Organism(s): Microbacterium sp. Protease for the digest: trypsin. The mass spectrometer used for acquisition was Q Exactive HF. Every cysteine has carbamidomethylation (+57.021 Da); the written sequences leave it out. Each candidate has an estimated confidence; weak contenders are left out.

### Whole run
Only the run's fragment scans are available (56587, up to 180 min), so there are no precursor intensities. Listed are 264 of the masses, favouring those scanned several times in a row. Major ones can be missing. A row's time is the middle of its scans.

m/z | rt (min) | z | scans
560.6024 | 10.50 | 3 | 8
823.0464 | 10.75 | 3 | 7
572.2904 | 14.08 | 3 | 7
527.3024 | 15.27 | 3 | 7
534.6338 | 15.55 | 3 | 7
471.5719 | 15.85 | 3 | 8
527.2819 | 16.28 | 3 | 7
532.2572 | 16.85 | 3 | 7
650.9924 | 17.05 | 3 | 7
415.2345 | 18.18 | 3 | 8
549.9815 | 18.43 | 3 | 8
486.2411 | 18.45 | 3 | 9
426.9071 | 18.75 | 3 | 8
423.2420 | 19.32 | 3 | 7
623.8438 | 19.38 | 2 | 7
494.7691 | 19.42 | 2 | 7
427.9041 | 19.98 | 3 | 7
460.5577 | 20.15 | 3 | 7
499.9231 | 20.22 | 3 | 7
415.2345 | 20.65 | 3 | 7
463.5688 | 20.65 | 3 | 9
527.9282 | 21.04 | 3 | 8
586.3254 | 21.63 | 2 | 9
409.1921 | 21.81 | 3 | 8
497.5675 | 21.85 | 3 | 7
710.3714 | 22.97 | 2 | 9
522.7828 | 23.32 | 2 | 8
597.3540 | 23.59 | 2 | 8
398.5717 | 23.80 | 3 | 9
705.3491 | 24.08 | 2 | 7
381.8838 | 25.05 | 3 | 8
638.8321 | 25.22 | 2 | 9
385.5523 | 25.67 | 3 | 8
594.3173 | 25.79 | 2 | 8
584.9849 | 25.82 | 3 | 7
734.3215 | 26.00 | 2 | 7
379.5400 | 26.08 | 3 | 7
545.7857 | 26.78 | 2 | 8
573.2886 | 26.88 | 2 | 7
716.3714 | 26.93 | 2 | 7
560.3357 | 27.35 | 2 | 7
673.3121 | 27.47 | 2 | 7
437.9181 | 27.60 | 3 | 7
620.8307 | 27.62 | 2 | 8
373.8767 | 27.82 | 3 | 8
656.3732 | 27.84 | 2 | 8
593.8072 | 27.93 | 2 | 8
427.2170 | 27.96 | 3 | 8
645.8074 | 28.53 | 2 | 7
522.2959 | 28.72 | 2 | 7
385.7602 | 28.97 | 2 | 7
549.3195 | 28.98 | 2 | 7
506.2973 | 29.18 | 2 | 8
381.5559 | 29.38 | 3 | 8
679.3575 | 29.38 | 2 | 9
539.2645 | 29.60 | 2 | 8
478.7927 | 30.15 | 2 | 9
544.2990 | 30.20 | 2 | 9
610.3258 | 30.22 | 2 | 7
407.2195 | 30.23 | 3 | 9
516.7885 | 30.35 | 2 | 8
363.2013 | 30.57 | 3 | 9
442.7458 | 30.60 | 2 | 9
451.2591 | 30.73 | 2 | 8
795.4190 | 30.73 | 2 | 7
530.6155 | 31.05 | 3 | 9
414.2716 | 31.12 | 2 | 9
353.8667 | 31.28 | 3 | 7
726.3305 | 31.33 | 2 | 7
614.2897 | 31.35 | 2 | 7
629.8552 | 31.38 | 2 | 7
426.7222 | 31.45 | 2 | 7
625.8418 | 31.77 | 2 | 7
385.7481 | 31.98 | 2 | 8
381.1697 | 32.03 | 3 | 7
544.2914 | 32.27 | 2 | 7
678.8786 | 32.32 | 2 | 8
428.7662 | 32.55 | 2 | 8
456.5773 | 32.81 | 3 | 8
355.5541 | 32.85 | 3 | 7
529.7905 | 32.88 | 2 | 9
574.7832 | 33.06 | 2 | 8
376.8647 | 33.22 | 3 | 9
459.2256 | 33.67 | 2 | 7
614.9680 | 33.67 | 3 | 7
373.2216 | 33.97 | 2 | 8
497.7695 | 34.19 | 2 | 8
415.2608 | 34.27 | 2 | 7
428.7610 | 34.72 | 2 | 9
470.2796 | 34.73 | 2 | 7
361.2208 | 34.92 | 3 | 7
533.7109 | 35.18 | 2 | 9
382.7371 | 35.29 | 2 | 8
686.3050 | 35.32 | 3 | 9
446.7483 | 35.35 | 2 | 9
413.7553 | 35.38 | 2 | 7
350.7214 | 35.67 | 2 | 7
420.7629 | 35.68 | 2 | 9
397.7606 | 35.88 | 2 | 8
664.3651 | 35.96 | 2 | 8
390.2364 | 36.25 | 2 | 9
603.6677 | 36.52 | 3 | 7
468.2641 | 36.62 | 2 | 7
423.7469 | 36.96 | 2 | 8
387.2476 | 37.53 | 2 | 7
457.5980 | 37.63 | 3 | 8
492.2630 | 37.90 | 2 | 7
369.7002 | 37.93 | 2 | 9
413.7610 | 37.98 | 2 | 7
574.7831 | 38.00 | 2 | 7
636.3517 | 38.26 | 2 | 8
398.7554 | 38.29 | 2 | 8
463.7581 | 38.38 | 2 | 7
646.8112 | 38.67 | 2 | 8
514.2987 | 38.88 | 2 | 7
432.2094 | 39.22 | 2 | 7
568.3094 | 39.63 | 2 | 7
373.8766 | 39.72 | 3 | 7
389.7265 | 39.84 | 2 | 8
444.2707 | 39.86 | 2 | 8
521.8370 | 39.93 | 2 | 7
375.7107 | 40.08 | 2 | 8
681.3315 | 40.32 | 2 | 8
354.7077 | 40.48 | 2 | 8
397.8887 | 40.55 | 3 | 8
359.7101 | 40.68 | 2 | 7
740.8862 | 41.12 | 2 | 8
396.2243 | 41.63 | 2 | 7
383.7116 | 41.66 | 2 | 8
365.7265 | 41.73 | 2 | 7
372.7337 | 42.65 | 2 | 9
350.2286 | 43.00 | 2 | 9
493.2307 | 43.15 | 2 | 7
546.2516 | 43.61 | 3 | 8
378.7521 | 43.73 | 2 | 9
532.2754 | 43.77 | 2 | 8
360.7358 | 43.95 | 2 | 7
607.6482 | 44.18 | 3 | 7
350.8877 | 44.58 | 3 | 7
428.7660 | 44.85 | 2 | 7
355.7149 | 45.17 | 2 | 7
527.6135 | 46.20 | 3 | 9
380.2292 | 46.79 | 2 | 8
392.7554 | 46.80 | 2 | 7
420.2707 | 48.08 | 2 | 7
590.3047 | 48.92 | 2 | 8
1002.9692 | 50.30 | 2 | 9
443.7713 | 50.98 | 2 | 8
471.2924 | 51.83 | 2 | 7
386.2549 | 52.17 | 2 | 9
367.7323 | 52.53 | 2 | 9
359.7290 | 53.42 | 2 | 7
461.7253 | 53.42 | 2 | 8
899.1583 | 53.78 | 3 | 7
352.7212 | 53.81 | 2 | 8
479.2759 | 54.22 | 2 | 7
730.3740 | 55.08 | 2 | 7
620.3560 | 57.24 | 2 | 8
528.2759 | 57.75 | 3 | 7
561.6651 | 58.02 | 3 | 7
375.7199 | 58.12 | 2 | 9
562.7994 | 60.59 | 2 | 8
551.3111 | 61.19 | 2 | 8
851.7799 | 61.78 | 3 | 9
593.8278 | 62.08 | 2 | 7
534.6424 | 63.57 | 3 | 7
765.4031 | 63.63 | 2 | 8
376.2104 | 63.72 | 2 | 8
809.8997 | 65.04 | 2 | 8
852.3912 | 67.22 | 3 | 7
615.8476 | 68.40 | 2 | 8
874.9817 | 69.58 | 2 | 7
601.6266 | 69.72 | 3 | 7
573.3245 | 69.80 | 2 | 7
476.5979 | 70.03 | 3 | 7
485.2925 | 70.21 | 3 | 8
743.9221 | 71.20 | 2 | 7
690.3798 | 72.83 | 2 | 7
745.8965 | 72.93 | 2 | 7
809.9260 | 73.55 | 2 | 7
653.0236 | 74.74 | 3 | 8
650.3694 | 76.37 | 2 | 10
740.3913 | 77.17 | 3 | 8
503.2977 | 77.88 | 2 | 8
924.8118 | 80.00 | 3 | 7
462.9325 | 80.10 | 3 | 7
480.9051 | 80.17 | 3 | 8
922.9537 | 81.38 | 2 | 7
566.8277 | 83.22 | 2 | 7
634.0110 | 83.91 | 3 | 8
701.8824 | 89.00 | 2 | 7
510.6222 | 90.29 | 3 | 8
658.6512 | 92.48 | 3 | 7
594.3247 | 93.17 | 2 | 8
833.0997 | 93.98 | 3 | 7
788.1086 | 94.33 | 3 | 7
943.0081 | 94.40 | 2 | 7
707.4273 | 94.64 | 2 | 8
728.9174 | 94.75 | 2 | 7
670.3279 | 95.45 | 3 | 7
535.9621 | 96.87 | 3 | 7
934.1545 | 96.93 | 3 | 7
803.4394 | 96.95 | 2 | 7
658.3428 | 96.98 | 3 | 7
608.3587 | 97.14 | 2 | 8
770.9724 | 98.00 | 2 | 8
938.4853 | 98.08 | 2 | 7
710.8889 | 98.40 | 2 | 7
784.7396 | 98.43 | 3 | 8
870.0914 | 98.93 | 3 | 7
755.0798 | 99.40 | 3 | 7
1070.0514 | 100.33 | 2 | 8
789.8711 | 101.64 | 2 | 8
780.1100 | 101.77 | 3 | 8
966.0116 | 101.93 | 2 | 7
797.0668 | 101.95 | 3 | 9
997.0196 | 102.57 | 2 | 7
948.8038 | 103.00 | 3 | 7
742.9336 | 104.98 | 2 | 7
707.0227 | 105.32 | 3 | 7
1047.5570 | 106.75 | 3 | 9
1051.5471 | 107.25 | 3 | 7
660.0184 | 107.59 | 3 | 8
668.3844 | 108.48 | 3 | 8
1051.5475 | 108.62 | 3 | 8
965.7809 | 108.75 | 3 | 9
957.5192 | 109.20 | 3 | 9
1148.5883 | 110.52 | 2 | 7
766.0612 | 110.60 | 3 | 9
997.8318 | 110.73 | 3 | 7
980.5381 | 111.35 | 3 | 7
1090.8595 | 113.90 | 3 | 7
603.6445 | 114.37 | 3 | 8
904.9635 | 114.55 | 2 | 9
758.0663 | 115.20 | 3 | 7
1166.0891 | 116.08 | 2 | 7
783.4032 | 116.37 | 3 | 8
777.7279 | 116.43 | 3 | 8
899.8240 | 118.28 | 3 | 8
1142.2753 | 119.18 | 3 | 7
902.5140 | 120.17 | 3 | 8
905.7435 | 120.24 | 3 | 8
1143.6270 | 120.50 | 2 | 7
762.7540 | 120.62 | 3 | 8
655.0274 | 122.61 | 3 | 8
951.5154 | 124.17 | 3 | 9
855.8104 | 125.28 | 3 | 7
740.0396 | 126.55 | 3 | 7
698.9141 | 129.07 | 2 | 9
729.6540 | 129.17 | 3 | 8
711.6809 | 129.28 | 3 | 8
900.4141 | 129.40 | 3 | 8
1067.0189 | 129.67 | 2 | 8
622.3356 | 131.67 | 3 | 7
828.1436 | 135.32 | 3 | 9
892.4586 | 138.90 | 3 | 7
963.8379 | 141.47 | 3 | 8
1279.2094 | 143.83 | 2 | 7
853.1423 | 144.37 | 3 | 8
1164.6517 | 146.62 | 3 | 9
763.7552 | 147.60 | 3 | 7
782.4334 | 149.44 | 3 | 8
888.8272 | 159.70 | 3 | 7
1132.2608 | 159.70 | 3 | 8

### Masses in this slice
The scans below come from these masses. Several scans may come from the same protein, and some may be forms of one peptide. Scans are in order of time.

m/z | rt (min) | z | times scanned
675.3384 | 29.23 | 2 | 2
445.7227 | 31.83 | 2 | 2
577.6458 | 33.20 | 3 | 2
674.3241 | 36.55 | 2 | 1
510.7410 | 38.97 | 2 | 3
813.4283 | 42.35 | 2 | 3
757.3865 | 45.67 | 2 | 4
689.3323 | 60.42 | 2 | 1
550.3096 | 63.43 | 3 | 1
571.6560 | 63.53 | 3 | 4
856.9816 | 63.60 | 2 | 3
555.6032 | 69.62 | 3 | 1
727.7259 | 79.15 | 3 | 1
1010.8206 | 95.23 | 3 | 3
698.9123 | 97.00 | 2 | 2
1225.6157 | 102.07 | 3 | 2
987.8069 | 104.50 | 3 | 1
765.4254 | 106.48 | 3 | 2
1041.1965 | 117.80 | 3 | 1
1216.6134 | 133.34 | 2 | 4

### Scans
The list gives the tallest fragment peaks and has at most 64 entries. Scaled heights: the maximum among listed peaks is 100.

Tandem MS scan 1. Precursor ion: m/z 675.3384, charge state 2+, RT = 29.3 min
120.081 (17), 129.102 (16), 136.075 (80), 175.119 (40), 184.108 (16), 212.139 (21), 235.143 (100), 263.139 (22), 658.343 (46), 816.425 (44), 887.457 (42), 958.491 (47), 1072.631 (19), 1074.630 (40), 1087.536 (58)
First choice: YVEAASASGLPER
P(correct): 99%
Peak assignments:
m/z 136.08: immonium Y
m/z 175.12: y1
m/z 235.14: a2
m/z 263.14: b2
m/z 658.34: y6
m/z 816.43: y8
m/z 887.46: y9
m/z 958.49: y10
m/z 1087.54: y11

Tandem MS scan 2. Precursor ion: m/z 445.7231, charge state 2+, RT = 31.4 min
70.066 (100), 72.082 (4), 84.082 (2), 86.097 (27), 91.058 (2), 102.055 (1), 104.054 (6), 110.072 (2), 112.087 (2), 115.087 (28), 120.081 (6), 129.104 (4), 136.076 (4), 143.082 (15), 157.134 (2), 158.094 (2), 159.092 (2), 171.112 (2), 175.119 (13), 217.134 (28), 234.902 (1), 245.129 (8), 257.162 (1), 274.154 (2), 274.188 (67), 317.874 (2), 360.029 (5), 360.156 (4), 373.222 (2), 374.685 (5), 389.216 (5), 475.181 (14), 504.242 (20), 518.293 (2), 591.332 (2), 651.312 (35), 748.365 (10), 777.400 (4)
First choice: AAPFDDVR
P(correct): 99%
Protein: ABC transporter substrate-binding protein (MLI01_02740, A0A4Y4B3E1, Microbacterium maritypicum)
Peak assignments:
m/z 70.07: immonium P
m/z 72.08: immonium V
m/z 112.09: immonium R-NH3
m/z 115.09: a2
m/z 120.08: immonium F
m/z 143.08: b2
m/z 158.09: y1-NH3
m/z 175.12: y1
m/z 217.13: internal PF-CO
m/z 245.13: internal PF
m/z 257.16: y2-NH3
m/z 274.19: y2
m/z 360.16: internal PFD
m/z 374.69: y6^2+
m/z 389.22: y3
m/z 475.18: internal PFDD
m/z 504.24: y4
m/z 651.31: y5
m/z 748.37: y6

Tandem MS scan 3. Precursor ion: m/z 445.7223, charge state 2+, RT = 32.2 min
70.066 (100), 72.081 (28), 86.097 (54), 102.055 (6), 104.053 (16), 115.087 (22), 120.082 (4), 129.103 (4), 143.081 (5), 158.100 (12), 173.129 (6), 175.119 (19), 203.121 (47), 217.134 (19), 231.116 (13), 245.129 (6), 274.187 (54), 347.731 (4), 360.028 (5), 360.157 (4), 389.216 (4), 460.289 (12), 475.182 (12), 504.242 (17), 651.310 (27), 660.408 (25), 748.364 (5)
Same precursor as scan 2. The peaks in common include that scan's b2, y1, y2, y3, y4, y5 and y6.
First choice: AAPFDDVR
P(correct): 99%
Protein: ABC transporter substrate-binding protein (MLI01_02740, A0A4Y4B3E1, Microbacterium maritypicum)
Peak assignments:
m/z 70.07: immonium P
m/z 72.08: immonium V
m/z 115.09: a2
m/z 120.08: immonium F
m/z 143.08: b2
m/z 175.12: y1
m/z 217.13: internal PF-CO
m/z 245.13: internal PF
m/z 274.19: y2
m/z 360.16: internal PFD
m/z 389.22: y3
m/z 475.18: internal PFDD
m/z 504.24: y4
m/z 651.31: y5
m/z 748.36: y6

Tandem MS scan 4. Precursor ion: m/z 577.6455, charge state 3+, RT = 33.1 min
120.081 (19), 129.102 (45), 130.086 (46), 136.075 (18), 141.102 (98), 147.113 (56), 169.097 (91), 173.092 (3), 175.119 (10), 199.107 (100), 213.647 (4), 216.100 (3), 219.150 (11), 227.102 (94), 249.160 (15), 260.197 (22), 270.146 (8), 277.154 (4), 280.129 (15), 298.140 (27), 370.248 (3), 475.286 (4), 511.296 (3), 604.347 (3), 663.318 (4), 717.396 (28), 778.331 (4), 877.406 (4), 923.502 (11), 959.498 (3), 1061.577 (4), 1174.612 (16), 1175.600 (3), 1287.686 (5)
First choice: APEPEKRPGFFSQIK
P(correct): 99%
Protein: DUF4191 domain-containing protein (PWF71_07630, A0AAJ5VE38, Microbacterium maritypicum)
Peak assignments:
m/z 120.08: immonium F
m/z 129.10: y1-H2O
m/z 130.09: y1-NH3
m/z 141.10: a2
m/z 147.11: y1
m/z 169.10: b2
m/z 199.11: internal PE-CO
m/z 227.10: internal PE
m/z 260.20: y2
m/z 270.15: a3
m/z 280.13: b3-H2O
m/z 298.14: b3
m/z 475.29: y4
m/z 511.30: internal PEKR
m/z 604.35: y10^2+
m/z 717.40: y12^2+
m/z 923.50: y8

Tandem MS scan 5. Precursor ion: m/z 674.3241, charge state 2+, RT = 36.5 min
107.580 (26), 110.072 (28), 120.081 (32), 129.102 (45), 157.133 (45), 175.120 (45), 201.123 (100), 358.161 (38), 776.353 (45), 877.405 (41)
First choice: DIELTAQSDAER
P(correct): 90%
Peak assignments:
m/z 175.12: y1
m/z 201.12: a2
m/z 358.16: b3
m/z 776.35: y7
m/z 877.41: y8

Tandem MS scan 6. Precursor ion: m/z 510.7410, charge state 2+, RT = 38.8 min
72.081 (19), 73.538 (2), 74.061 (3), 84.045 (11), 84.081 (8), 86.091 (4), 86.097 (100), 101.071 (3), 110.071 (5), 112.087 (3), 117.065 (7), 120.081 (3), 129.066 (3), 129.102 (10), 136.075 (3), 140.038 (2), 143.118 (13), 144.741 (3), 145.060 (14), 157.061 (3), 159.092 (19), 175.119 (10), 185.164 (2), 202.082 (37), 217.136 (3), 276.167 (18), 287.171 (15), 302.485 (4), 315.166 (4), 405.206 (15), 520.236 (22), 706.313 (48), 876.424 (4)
First choice: SGGLWDETR
P(correct): 99%
Peak assignments:
m/z 74.06: immonium T
m/z 84.05: immonium E-H2O
m/z 86.10: immonium L/I
m/z 112.09: immonium R-NH3
m/z 117.07: a2
m/z 145.06: b2
m/z 159.09: immonium W
m/z 175.12: y1
m/z 202.08: b3
m/z 276.17: y2
m/z 287.17: a4
m/z 315.17: b4
m/z 405.21: y3
m/z 520.24: y4
m/z 706.31: y5
m/z 876.42: y7

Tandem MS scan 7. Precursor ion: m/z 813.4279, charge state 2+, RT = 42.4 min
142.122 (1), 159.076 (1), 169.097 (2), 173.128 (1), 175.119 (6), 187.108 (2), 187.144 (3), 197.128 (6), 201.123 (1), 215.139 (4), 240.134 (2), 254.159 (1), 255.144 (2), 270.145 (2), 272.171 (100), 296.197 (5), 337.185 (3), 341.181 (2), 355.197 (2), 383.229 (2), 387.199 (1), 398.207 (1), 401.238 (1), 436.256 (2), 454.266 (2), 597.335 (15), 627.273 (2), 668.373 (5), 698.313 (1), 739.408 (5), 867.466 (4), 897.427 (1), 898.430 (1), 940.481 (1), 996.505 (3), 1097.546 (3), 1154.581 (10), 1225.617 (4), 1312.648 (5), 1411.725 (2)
First choice: LTVSAGTEQAAPIDPR
P(correct): 99%
Peak assignments:
m/z 159.08: internal SA
m/z 169.10: internal AP
m/z 173.13: internal TV-CO
m/z 175.12: y1
m/z 187.11: internal VS
m/z 187.14: a2
m/z 197.13: b2-H2O
m/z 201.12: internal TV
m/z 215.14: b2
m/z 240.13: internal AAP
m/z 254.16: y2-H2O
m/z 255.14: y2-NH3
m/z 272.17: y2
m/z 296.20: b3-H2O
m/z 383.23: b4-H2O
m/z 387.20: y3
m/z 401.24: b4
m/z 454.27: b5-H2O
m/z 597.34: y5
m/z 668.37: y6
m/z 739.41: y7
m/z 867.47: y8
m/z 940.48: b10-H2O
m/z 996.51: y9
m/z 1154.58: y11
m/z 1225.62: y12
m/z 1312.65: y13
m/z 1411.73: y14

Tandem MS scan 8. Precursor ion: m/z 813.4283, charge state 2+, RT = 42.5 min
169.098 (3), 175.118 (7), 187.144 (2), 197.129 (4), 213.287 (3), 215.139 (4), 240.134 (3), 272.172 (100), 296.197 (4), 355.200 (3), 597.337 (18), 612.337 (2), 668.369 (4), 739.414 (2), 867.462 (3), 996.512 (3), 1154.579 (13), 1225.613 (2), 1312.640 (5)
The same precursor as scan 7 and at about the same time. Recurring here: scan 7's y5, y6, y7, y8, y9, y11, y12 and y13.
First choice: LTVSAGTEQAAPIDPR
P(correct): 99%
Peak assignments:
m/z 169.10: internal AP
m/z 175.12: y1
m/z 187.14: a2
m/z 197.13: b2-H2O
m/z 215.14: b2
m/z 240.13: internal AAP
m/z 272.17: y2
m/z 296.20: b3-H2O
m/z 597.34: y5
m/z 612.34: b7-H2O
m/z 668.37: y6
m/z 739.41: y7
m/z 867.46: y8
m/z 996.51: y9
m/z 1154.58: y11
m/z 1225.61: y12
m/z 1312.64: y13

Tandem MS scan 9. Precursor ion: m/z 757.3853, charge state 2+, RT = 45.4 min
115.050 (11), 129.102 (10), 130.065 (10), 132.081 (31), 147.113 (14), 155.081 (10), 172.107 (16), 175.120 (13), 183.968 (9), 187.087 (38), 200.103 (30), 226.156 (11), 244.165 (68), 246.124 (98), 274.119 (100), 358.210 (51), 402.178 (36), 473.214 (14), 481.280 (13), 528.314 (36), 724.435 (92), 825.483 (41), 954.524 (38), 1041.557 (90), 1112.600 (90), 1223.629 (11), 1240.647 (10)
First choice: SWQASETPVGINPK
P(correct): 99%
Protein: DUF4191 domain-containing protein (PWF71_07630, A0AAJ5VE38, Microbacterium maritypicum)
Peak assignments:
m/z 129.10: y1-H2O
m/z 147.11: y1
m/z 172.11: internal QA-CO
m/z 200.10: internal QA
m/z 226.16: y2-H2O
m/z 244.17: y2
m/z 246.12: a2
m/z 274.12: b2
m/z 358.21: y3
m/z 402.18: b3
m/z 473.21: b4
m/z 481.28: internal PVGIN
m/z 528.31: y5
m/z 724.44: y7
m/z 825.48: y8
m/z 954.52: y9
m/z 1041.56: y10
m/z 1112.60: y11
m/z 1223.63: y12-NH3
m/z 1240.65: y12

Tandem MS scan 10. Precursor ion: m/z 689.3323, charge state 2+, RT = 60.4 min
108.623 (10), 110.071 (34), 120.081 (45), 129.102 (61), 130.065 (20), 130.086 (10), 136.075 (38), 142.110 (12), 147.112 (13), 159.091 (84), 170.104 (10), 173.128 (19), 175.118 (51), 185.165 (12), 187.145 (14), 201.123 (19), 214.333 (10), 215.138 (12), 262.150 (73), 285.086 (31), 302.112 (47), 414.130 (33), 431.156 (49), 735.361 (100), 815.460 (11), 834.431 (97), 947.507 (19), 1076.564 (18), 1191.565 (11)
First choice: WDEIVSTVADSR
P(correct): 90%
Peak assignments:
m/z 159.09: immonium W
m/z 173.13: internal TV-CO
m/z 175.12: y1
m/z 201.12: internal TV
m/z 262.15: y2
m/z 302.11: b2
m/z 431.16: b3
m/z 735.36: y7
m/z 834.43: y8
m/z 947.51: y9
m/z 1076.56: y10
m/z 1191.57: y11

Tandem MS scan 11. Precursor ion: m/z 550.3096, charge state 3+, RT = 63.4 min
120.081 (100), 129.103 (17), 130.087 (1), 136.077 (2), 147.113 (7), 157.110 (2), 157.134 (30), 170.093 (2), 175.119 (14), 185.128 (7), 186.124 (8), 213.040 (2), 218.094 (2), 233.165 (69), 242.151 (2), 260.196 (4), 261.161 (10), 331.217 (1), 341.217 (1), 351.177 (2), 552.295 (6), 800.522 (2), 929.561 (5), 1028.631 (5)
First choice: unidentified

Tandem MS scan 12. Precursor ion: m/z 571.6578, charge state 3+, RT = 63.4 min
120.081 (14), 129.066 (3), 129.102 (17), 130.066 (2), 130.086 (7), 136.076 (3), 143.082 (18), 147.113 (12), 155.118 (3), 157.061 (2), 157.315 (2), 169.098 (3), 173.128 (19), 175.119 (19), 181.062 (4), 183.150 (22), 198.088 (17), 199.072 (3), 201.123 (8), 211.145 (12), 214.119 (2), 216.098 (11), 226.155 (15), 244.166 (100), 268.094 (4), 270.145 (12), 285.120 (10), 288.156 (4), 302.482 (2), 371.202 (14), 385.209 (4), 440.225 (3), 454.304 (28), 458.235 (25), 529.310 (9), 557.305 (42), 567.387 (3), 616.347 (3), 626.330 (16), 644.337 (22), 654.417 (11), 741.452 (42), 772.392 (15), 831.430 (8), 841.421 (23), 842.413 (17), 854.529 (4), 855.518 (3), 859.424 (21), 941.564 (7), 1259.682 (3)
First choice: RVDSVSQSLSSLPIPK
P(correct): 99%
Protein: DUF4191 domain-containing protein (PWF71_07630, A0AAJ5VE38, Microbacterium maritypicum)
Peak assignments:
m/z 129.10: y1-H2O
m/z 130.09: y1-NH3
m/z 147.11: y1
m/z 173.13: internal SL-CO
m/z 183.15: internal LP-CO
m/z 198.09: internal SQ-H2O
m/z 201.12: internal SL
m/z 211.15: internal LP
m/z 216.10: internal SQ
m/z 226.16: y2-H2O
m/z 244.17: y2
m/z 270.15: b5-H2O^2+
m/z 288.16: internal SLS
m/z 371.20: b3
m/z 385.21: internal SSLP
m/z 440.23: b4-H2O
m/z 454.30: y4
m/z 458.24: b4
m/z 529.31: a5
m/z 557.31: b5
m/z 567.39: y5
m/z 626.33: b6-H2O
m/z 644.34: b6
m/z 654.42: y6
m/z 741.45: y7
m/z 772.39: b7
m/z 831.43: a8
m/z 841.42: b8-H2O
m/z 842.41: b8-NH3
m/z 854.53: y8
m/z 859.42: b8
m/z 941.56: y9
m/z 1259.68: b12

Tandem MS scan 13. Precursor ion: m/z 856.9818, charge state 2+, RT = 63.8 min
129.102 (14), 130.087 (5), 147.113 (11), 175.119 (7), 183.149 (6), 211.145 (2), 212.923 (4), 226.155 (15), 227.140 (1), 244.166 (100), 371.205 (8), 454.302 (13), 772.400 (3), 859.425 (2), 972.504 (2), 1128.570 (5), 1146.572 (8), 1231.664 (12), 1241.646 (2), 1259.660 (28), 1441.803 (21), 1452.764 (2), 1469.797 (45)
The same neutral mass as scan 12, in a different charge state and at about the same time. The peaks in common include that scan's b3, b7, b8, b12, y1, y2 and y4.
First choice: RVDSVSQSLSSLPIPK
P(correct): 99%
Protein: DUF4191 domain-containing protein (PWF71_07630, A0AAJ5VE38, Microbacterium maritypicum)
Peak assignments:
m/z 129.10: y1-H2O
m/z 130.09: y1-NH3
m/z 147.11: y1
m/z 183.15: internal LP-CO
m/z 211.15: internal LP
m/z 226.16: y2-H2O
m/z 227.14: y2-NH3
m/z 244.17: y2
m/z 371.21: b3
m/z 454.30: y4
m/z 772.40: b7
m/z 859.43: b8
m/z 972.50: b9
m/z 1128.57: b11-H2O
m/z 1146.57: b11
m/z 1231.66: a12
m/z 1241.65: b12-H2O
m/z 1259.66: b12
m/z 1441.80: a14
m/z 1452.76: b14-NH3
m/z 1469.80: b14

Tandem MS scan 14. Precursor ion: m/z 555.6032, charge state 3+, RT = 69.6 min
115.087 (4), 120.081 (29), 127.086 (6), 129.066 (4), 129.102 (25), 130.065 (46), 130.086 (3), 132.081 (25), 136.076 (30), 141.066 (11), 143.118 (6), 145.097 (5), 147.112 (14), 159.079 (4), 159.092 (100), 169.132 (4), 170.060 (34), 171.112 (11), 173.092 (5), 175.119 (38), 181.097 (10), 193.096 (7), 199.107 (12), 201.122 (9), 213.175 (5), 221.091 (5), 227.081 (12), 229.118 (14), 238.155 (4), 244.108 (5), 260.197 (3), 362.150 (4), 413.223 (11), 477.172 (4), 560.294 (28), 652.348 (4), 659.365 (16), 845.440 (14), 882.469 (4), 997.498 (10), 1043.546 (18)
First choice: WGYSQPTWVFTHR
P(correct): 99%
Peak assignments:
m/z 120.08: immonium F
m/z 136.08: immonium Y
m/z 159.09: immonium W
m/z 171.11: internal PT-CO
m/z 175.12: y1
m/z 181.10: internal PT-H2O
m/z 193.10: internal GY-CO
m/z 199.11: internal PT
m/z 221.09: internal GY
m/z 244.11: b2
m/z 413.22: y3
m/z 560.29: y4
m/z 659.37: y5
m/z 845.44: y6
m/z 1043.55: y8

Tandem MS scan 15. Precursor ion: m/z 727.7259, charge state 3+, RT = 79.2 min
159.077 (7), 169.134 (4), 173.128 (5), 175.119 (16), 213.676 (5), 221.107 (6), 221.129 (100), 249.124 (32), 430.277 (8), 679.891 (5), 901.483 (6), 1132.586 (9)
First choice: TFASTLYLGLGRPSATDALAR
P(correct): 60%
Peak assignments:
m/z 159.08: internal AS
m/z 175.12: y1
m/z 221.13: a2
m/z 249.12: b2
m/z 430.28: y4
m/z 901.48: y9

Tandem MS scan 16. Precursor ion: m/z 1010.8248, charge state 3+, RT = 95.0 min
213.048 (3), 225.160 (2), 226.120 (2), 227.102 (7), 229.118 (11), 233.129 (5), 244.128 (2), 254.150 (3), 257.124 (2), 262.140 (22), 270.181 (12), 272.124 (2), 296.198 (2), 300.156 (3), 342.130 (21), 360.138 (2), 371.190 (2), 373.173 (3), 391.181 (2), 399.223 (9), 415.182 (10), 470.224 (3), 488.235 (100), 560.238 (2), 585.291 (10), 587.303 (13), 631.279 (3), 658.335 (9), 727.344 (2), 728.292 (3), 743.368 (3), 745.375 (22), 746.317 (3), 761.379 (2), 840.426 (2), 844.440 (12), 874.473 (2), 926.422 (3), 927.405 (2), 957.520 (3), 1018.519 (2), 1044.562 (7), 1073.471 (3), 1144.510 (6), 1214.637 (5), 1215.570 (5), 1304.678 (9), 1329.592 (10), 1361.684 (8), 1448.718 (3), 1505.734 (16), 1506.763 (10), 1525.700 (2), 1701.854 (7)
First choice: AVVEADPEDFAANPVGSGPYSLVSAVPEDK
P(correct): 99%
Protein: ABC transporter substrate-binding protein (MLI01_02740, A0A4Y4B3E1, Microbacterium maritypicum)
Peak assignments:
m/z 227.10: internal PE
m/z 229.12: internal VE
m/z 244.13: y2-H2O
m/z 254.15: internal PVG
m/z 257.12: internal AAN
m/z 262.14: y2
m/z 270.18: b3
m/z 300.16: internal VEA
m/z 342.13: internal DPE
m/z 373.17: y3-H2O
m/z 391.18: y3
m/z 399.22: b4
m/z 415.18: internal VEAD
m/z 470.22: y4-H2O
m/z 488.24: y4
m/z 560.24: internal PEDFA
m/z 585.29: b6
m/z 587.30: y5
m/z 658.34: y6
m/z 745.38: y7
m/z 844.44: y8
m/z 926.42: b9
m/z 957.52: y9
m/z 1044.56: y10
m/z 1073.47: b10
m/z 1144.51: b11
m/z 1215.57: b12
m/z 1304.68: y12
m/z 1329.59: b13
m/z 1361.68: y13
m/z 1448.72: y14
m/z 1505.73: y15
m/z 1525.70: b15
m/z 1701.85: y17

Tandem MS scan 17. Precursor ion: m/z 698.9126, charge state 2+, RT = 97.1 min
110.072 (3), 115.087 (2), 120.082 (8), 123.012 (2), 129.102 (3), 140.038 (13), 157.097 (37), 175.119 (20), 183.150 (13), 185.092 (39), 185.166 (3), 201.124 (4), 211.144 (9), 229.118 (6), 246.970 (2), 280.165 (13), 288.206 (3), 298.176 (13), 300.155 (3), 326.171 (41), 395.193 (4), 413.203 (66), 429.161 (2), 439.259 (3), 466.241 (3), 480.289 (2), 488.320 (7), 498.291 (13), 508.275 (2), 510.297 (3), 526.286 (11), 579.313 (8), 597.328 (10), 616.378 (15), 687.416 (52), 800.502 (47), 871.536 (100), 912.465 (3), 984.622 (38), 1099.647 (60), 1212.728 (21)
First choice: SPLDIALAQTVLR
P(correct): 99%
Peak assignments:
m/z 157.10: a2
m/z 175.12: y1
m/z 183.15: internal PL-CO
m/z 185.09: b2
m/z 201.12: internal TV
m/z 211.14: internal PL
m/z 229.12: internal LD
m/z 280.17: b3-H2O
m/z 288.21: y2
m/z 298.18: b3
m/z 300.16: internal DIA
m/z 326.17: internal PLD
m/z 395.19: b4-H2O
m/z 413.20: b4
m/z 439.26: internal PLDI
m/z 488.32: y4
m/z 498.29: a5
m/z 508.28: b5-H2O
m/z 510.30: internal PLDIA
m/z 526.29: b5
m/z 579.31: b6-H2O
m/z 597.33: b6
m/z 616.38: y5
m/z 687.42: y6
m/z 800.50: y7
m/z 871.54: y8
m/z 984.62: y9
m/z 1099.65: y10
m/z 1212.73: y11

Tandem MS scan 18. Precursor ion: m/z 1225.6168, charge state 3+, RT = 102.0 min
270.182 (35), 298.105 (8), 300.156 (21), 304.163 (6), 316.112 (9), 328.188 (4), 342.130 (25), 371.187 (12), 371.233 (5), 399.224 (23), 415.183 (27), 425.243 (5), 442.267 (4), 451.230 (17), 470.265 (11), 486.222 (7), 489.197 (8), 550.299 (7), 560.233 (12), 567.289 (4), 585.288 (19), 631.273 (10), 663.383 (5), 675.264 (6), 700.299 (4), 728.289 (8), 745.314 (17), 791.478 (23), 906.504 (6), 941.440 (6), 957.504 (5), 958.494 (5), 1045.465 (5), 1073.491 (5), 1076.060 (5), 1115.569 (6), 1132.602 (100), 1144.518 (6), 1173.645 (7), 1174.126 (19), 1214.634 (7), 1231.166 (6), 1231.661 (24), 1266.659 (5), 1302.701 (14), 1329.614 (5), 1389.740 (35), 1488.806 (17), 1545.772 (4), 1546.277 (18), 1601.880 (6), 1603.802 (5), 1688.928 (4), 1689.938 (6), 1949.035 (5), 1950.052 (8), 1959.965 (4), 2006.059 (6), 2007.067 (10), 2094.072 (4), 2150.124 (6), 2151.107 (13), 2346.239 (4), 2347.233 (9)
Compared with scan 16, this peptide measures about 644.38 Da heavier. Recurring here: scan 16's b3, b4, b6 and b11. Moved by the same mass: that scan's y2 to 906.50 (y7 here), y4 to 1132.60 (y9 here), y5 to 1231.66 (y10 here), y6 to 1302.70 (y11 here), y7 to 1389.74 (y12 here).
First choice: AVVEADPEDFAANPVGSGPYSLVSAVPEDKLVFER
P(correct): 99%
Protein: ABC transporter substrate-binding protein (MLI01_02740, A0A4Y4B3E1, Microbacterium maritypicum)
Peak assignments:
m/z 270.18: b3
m/z 298.11: internal EAD-H2O
m/z 300.16: internal VEA
m/z 304.16: y2
m/z 316.11: internal EAD
m/z 328.19: internal VVE
m/z 342.13: internal DPE
m/z 399.22: b4
m/z 415.18: internal VEAD
m/z 442.27: a5
m/z 451.23: y3
m/z 470.27: b5
m/z 489.20: internal PEDF
m/z 550.30: y4
m/z 560.23: internal PEDFA
m/z 585.29: b6
m/z 631.27: internal PEDFAA
m/z 663.38: y5
m/z 791.48: y6
m/z 906.50: y7
m/z 1115.57: y9-NH3
m/z 1132.60: y9
m/z 1144.52: b11
m/z 1214.63: y10-NH3
m/z 1231.66: y10
m/z 1302.70: y11
m/z 1389.74: y12
m/z 1488.81: y13
m/z 1545.77: y29^2+
m/z 1601.88: y14
m/z 1603.80: b32-H2O^2+
m/z 1688.93: y15
m/z 1689.94: y15 isotope
m/z 1949.04: y17
m/z 1950.05: y17 isotope
m/z 2006.06: y18
m/z 2007.07: y18 isotope
m/z 2150.12: y20
m/z 2346.24: y22
m/z 2347.23: y22 isotope

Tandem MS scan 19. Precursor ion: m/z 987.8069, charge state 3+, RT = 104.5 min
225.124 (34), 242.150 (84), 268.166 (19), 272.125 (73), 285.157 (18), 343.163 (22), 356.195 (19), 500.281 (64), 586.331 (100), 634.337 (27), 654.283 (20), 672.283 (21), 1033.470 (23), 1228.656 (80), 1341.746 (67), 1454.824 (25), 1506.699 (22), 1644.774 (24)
First choice: VGDAEEAAELFGDVLQREEEADVPAGSR isolated at M+2
P(correct): 60%
Peak assignments:
m/z 268.17: internal VPA
m/z 272.13: b3
m/z 285.16: y6-NH3^2+
m/z 343.16: b4
m/z 586.33: y6
m/z 672.28: b7
m/z 1644.77: b16

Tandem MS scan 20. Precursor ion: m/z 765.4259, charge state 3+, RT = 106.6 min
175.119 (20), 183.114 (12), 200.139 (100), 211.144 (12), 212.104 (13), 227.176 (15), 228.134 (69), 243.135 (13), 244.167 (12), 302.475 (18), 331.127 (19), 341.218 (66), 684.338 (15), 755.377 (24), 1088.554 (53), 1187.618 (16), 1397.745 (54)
First choice: NLLIESNLPLVGYLAAETHAR
P(correct): 90%
Peak assignments:
m/z 175.12: y1
m/z 200.14: a2
m/z 211.14: internal LP
m/z 227.18: internal LL
m/z 228.13: b2
m/z 243.14: internal IE
m/z 331.13: internal ESN
m/z 341.22: b3
m/z 684.34: y6
m/z 755.38: y7
m/z 1088.55: y10
m/z 1187.62: y11
m/z 1397.75: y13

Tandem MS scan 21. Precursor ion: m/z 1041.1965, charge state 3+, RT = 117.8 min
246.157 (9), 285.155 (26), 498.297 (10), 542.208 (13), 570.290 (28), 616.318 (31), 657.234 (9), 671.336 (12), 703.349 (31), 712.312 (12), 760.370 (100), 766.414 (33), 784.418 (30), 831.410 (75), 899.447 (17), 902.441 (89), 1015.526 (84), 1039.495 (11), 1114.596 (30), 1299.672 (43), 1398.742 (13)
First choice: GALEQATIDPDDVDAVIVGQVLAAGSGQNAAR
P(correct): 90%
Peak assignments:
m/z 246.16: y2
m/z 285.16: internal VGQ
m/z 542.21: internal PDDVD
m/z 570.29: b6
m/z 616.32: y6
m/z 671.34: b7
m/z 703.35: y7
m/z 760.37: y8
m/z 766.41: b8-H2O
m/z 784.42: b8
m/z 831.41: y9
m/z 899.45: b9
m/z 902.44: y10
m/z 1015.53: y11
m/z 1114.60: y12
m/z 1299.67: y14
m/z 1398.74: y15

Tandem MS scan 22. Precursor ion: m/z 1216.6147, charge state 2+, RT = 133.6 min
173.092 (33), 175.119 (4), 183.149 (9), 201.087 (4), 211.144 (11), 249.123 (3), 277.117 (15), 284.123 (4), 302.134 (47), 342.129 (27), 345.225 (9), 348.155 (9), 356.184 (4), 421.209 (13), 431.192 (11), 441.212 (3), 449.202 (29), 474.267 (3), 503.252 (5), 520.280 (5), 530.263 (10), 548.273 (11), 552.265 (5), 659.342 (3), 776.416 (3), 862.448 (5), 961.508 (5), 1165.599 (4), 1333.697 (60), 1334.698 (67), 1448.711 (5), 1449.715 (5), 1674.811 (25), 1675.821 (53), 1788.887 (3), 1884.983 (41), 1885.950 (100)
First choice: TAEFVPLPEDPAGFVSGMIEGLR
P(correct): 99%
Peak assignments:
m/z 173.09: b2
m/z 175.12: y1
m/z 183.15: internal PL-CO
m/z 201.09: internal AE
m/z 211.14: internal PL
m/z 249.12: internal EF-CO
m/z 277.12: internal EF
m/z 284.12: b3-H2O
m/z 302.13: b3
m/z 342.13: internal PED
m/z 345.23: y3
m/z 348.16: internal AEF
m/z 421.21: a4
m/z 431.19: b4-H2O
m/z 449.20: b4
m/z 474.27: y4
m/z 520.28: a5
m/z 530.26: b5-H2O
m/z 548.27: b5
m/z 552.27: internal PLPED
m/z 862.45: y8
m/z 961.51: y9
m/z 1165.60: y11
m/z 1333.70: y13
m/z 1334.70: y13 isotope
m/z 1448.71: y14
m/z 1449.72: y14 isotope
m/z 1674.81: y16
m/z 1884.98: y18

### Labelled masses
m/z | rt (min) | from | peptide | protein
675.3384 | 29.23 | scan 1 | YVEAASASGLPER | -
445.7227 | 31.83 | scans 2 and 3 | AAPFDDVR | ABC transporter substrate-binding protein (A0A4Y4B3E1)
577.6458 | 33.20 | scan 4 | APEPEKRPGFFSQIK | DUF4191 domain-containing protein (A0AAJ5VE38)
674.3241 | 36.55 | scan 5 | DIELTAQSDAER | -
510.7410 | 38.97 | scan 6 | SGGLWDETR | -
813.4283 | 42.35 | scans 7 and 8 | LTVSAGTEQAAPIDPR | -
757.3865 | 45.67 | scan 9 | SWQASETPVGINPK | DUF4191 domain-containing protein (A0AAJ5VE38)
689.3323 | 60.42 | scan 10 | WDEIVSTVADSR | -
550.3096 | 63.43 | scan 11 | unknown | -
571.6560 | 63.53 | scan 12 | RVDSVSQSLSSLPIPK | DUF4191 domain-containing protein (A0AAJ5VE38)
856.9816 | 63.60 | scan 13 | RVDSVSQSLSSLPIPK | DUF4191 domain-containing protein (A0AAJ5VE38)
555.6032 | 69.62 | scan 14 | WGYSQPTWVFTHR | -
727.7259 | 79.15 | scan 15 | TFASTLYLGLGRPSATDALAR (uncertain) | -
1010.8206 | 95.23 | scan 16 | AVVEADPEDFAANPVGSGPYSLVSAVPEDK | ABC transporter substrate-binding protein (A0A4Y4B3E1)
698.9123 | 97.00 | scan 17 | SPLDIALAQTVLR | -
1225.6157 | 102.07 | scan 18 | AVVEADPEDFAANPVGSGPYSLVSAVPEDKLVFER | ABC transporter substrate-binding protein (A0A4Y4B3E1)
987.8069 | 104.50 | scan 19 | VGDAEEAAELFGDVLQREEEADVPAGSR isolated at M+2 (uncertain) | -
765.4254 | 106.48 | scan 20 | NLLIESNLPLVGYLAAETHAR | -
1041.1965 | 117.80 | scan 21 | GALEQATIDPDDVDAVIVGQVLAAGSGQNAAR | -
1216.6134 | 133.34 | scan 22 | TAEFVPLPEDPAGFVSGMIEGLR | -

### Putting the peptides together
- Scans 2, 3, 16 and 18: 3 peptides of ABC transporter substrate-binding protein (MLI01_02740, A0A4Y4B3E1, Microbacterium maritypicum). These scans cover residues 192-226 and 298-305 of its 532 residues.
- Scans 4, 9, 12 and 13: 3 peptides of DUF4191 domain-containing protein (PWF71_07630, A0AAJ5VE38, Microbacterium maritypicum). These scans cover residues 5-19, 111-124 and 208-223 of its 236 residues.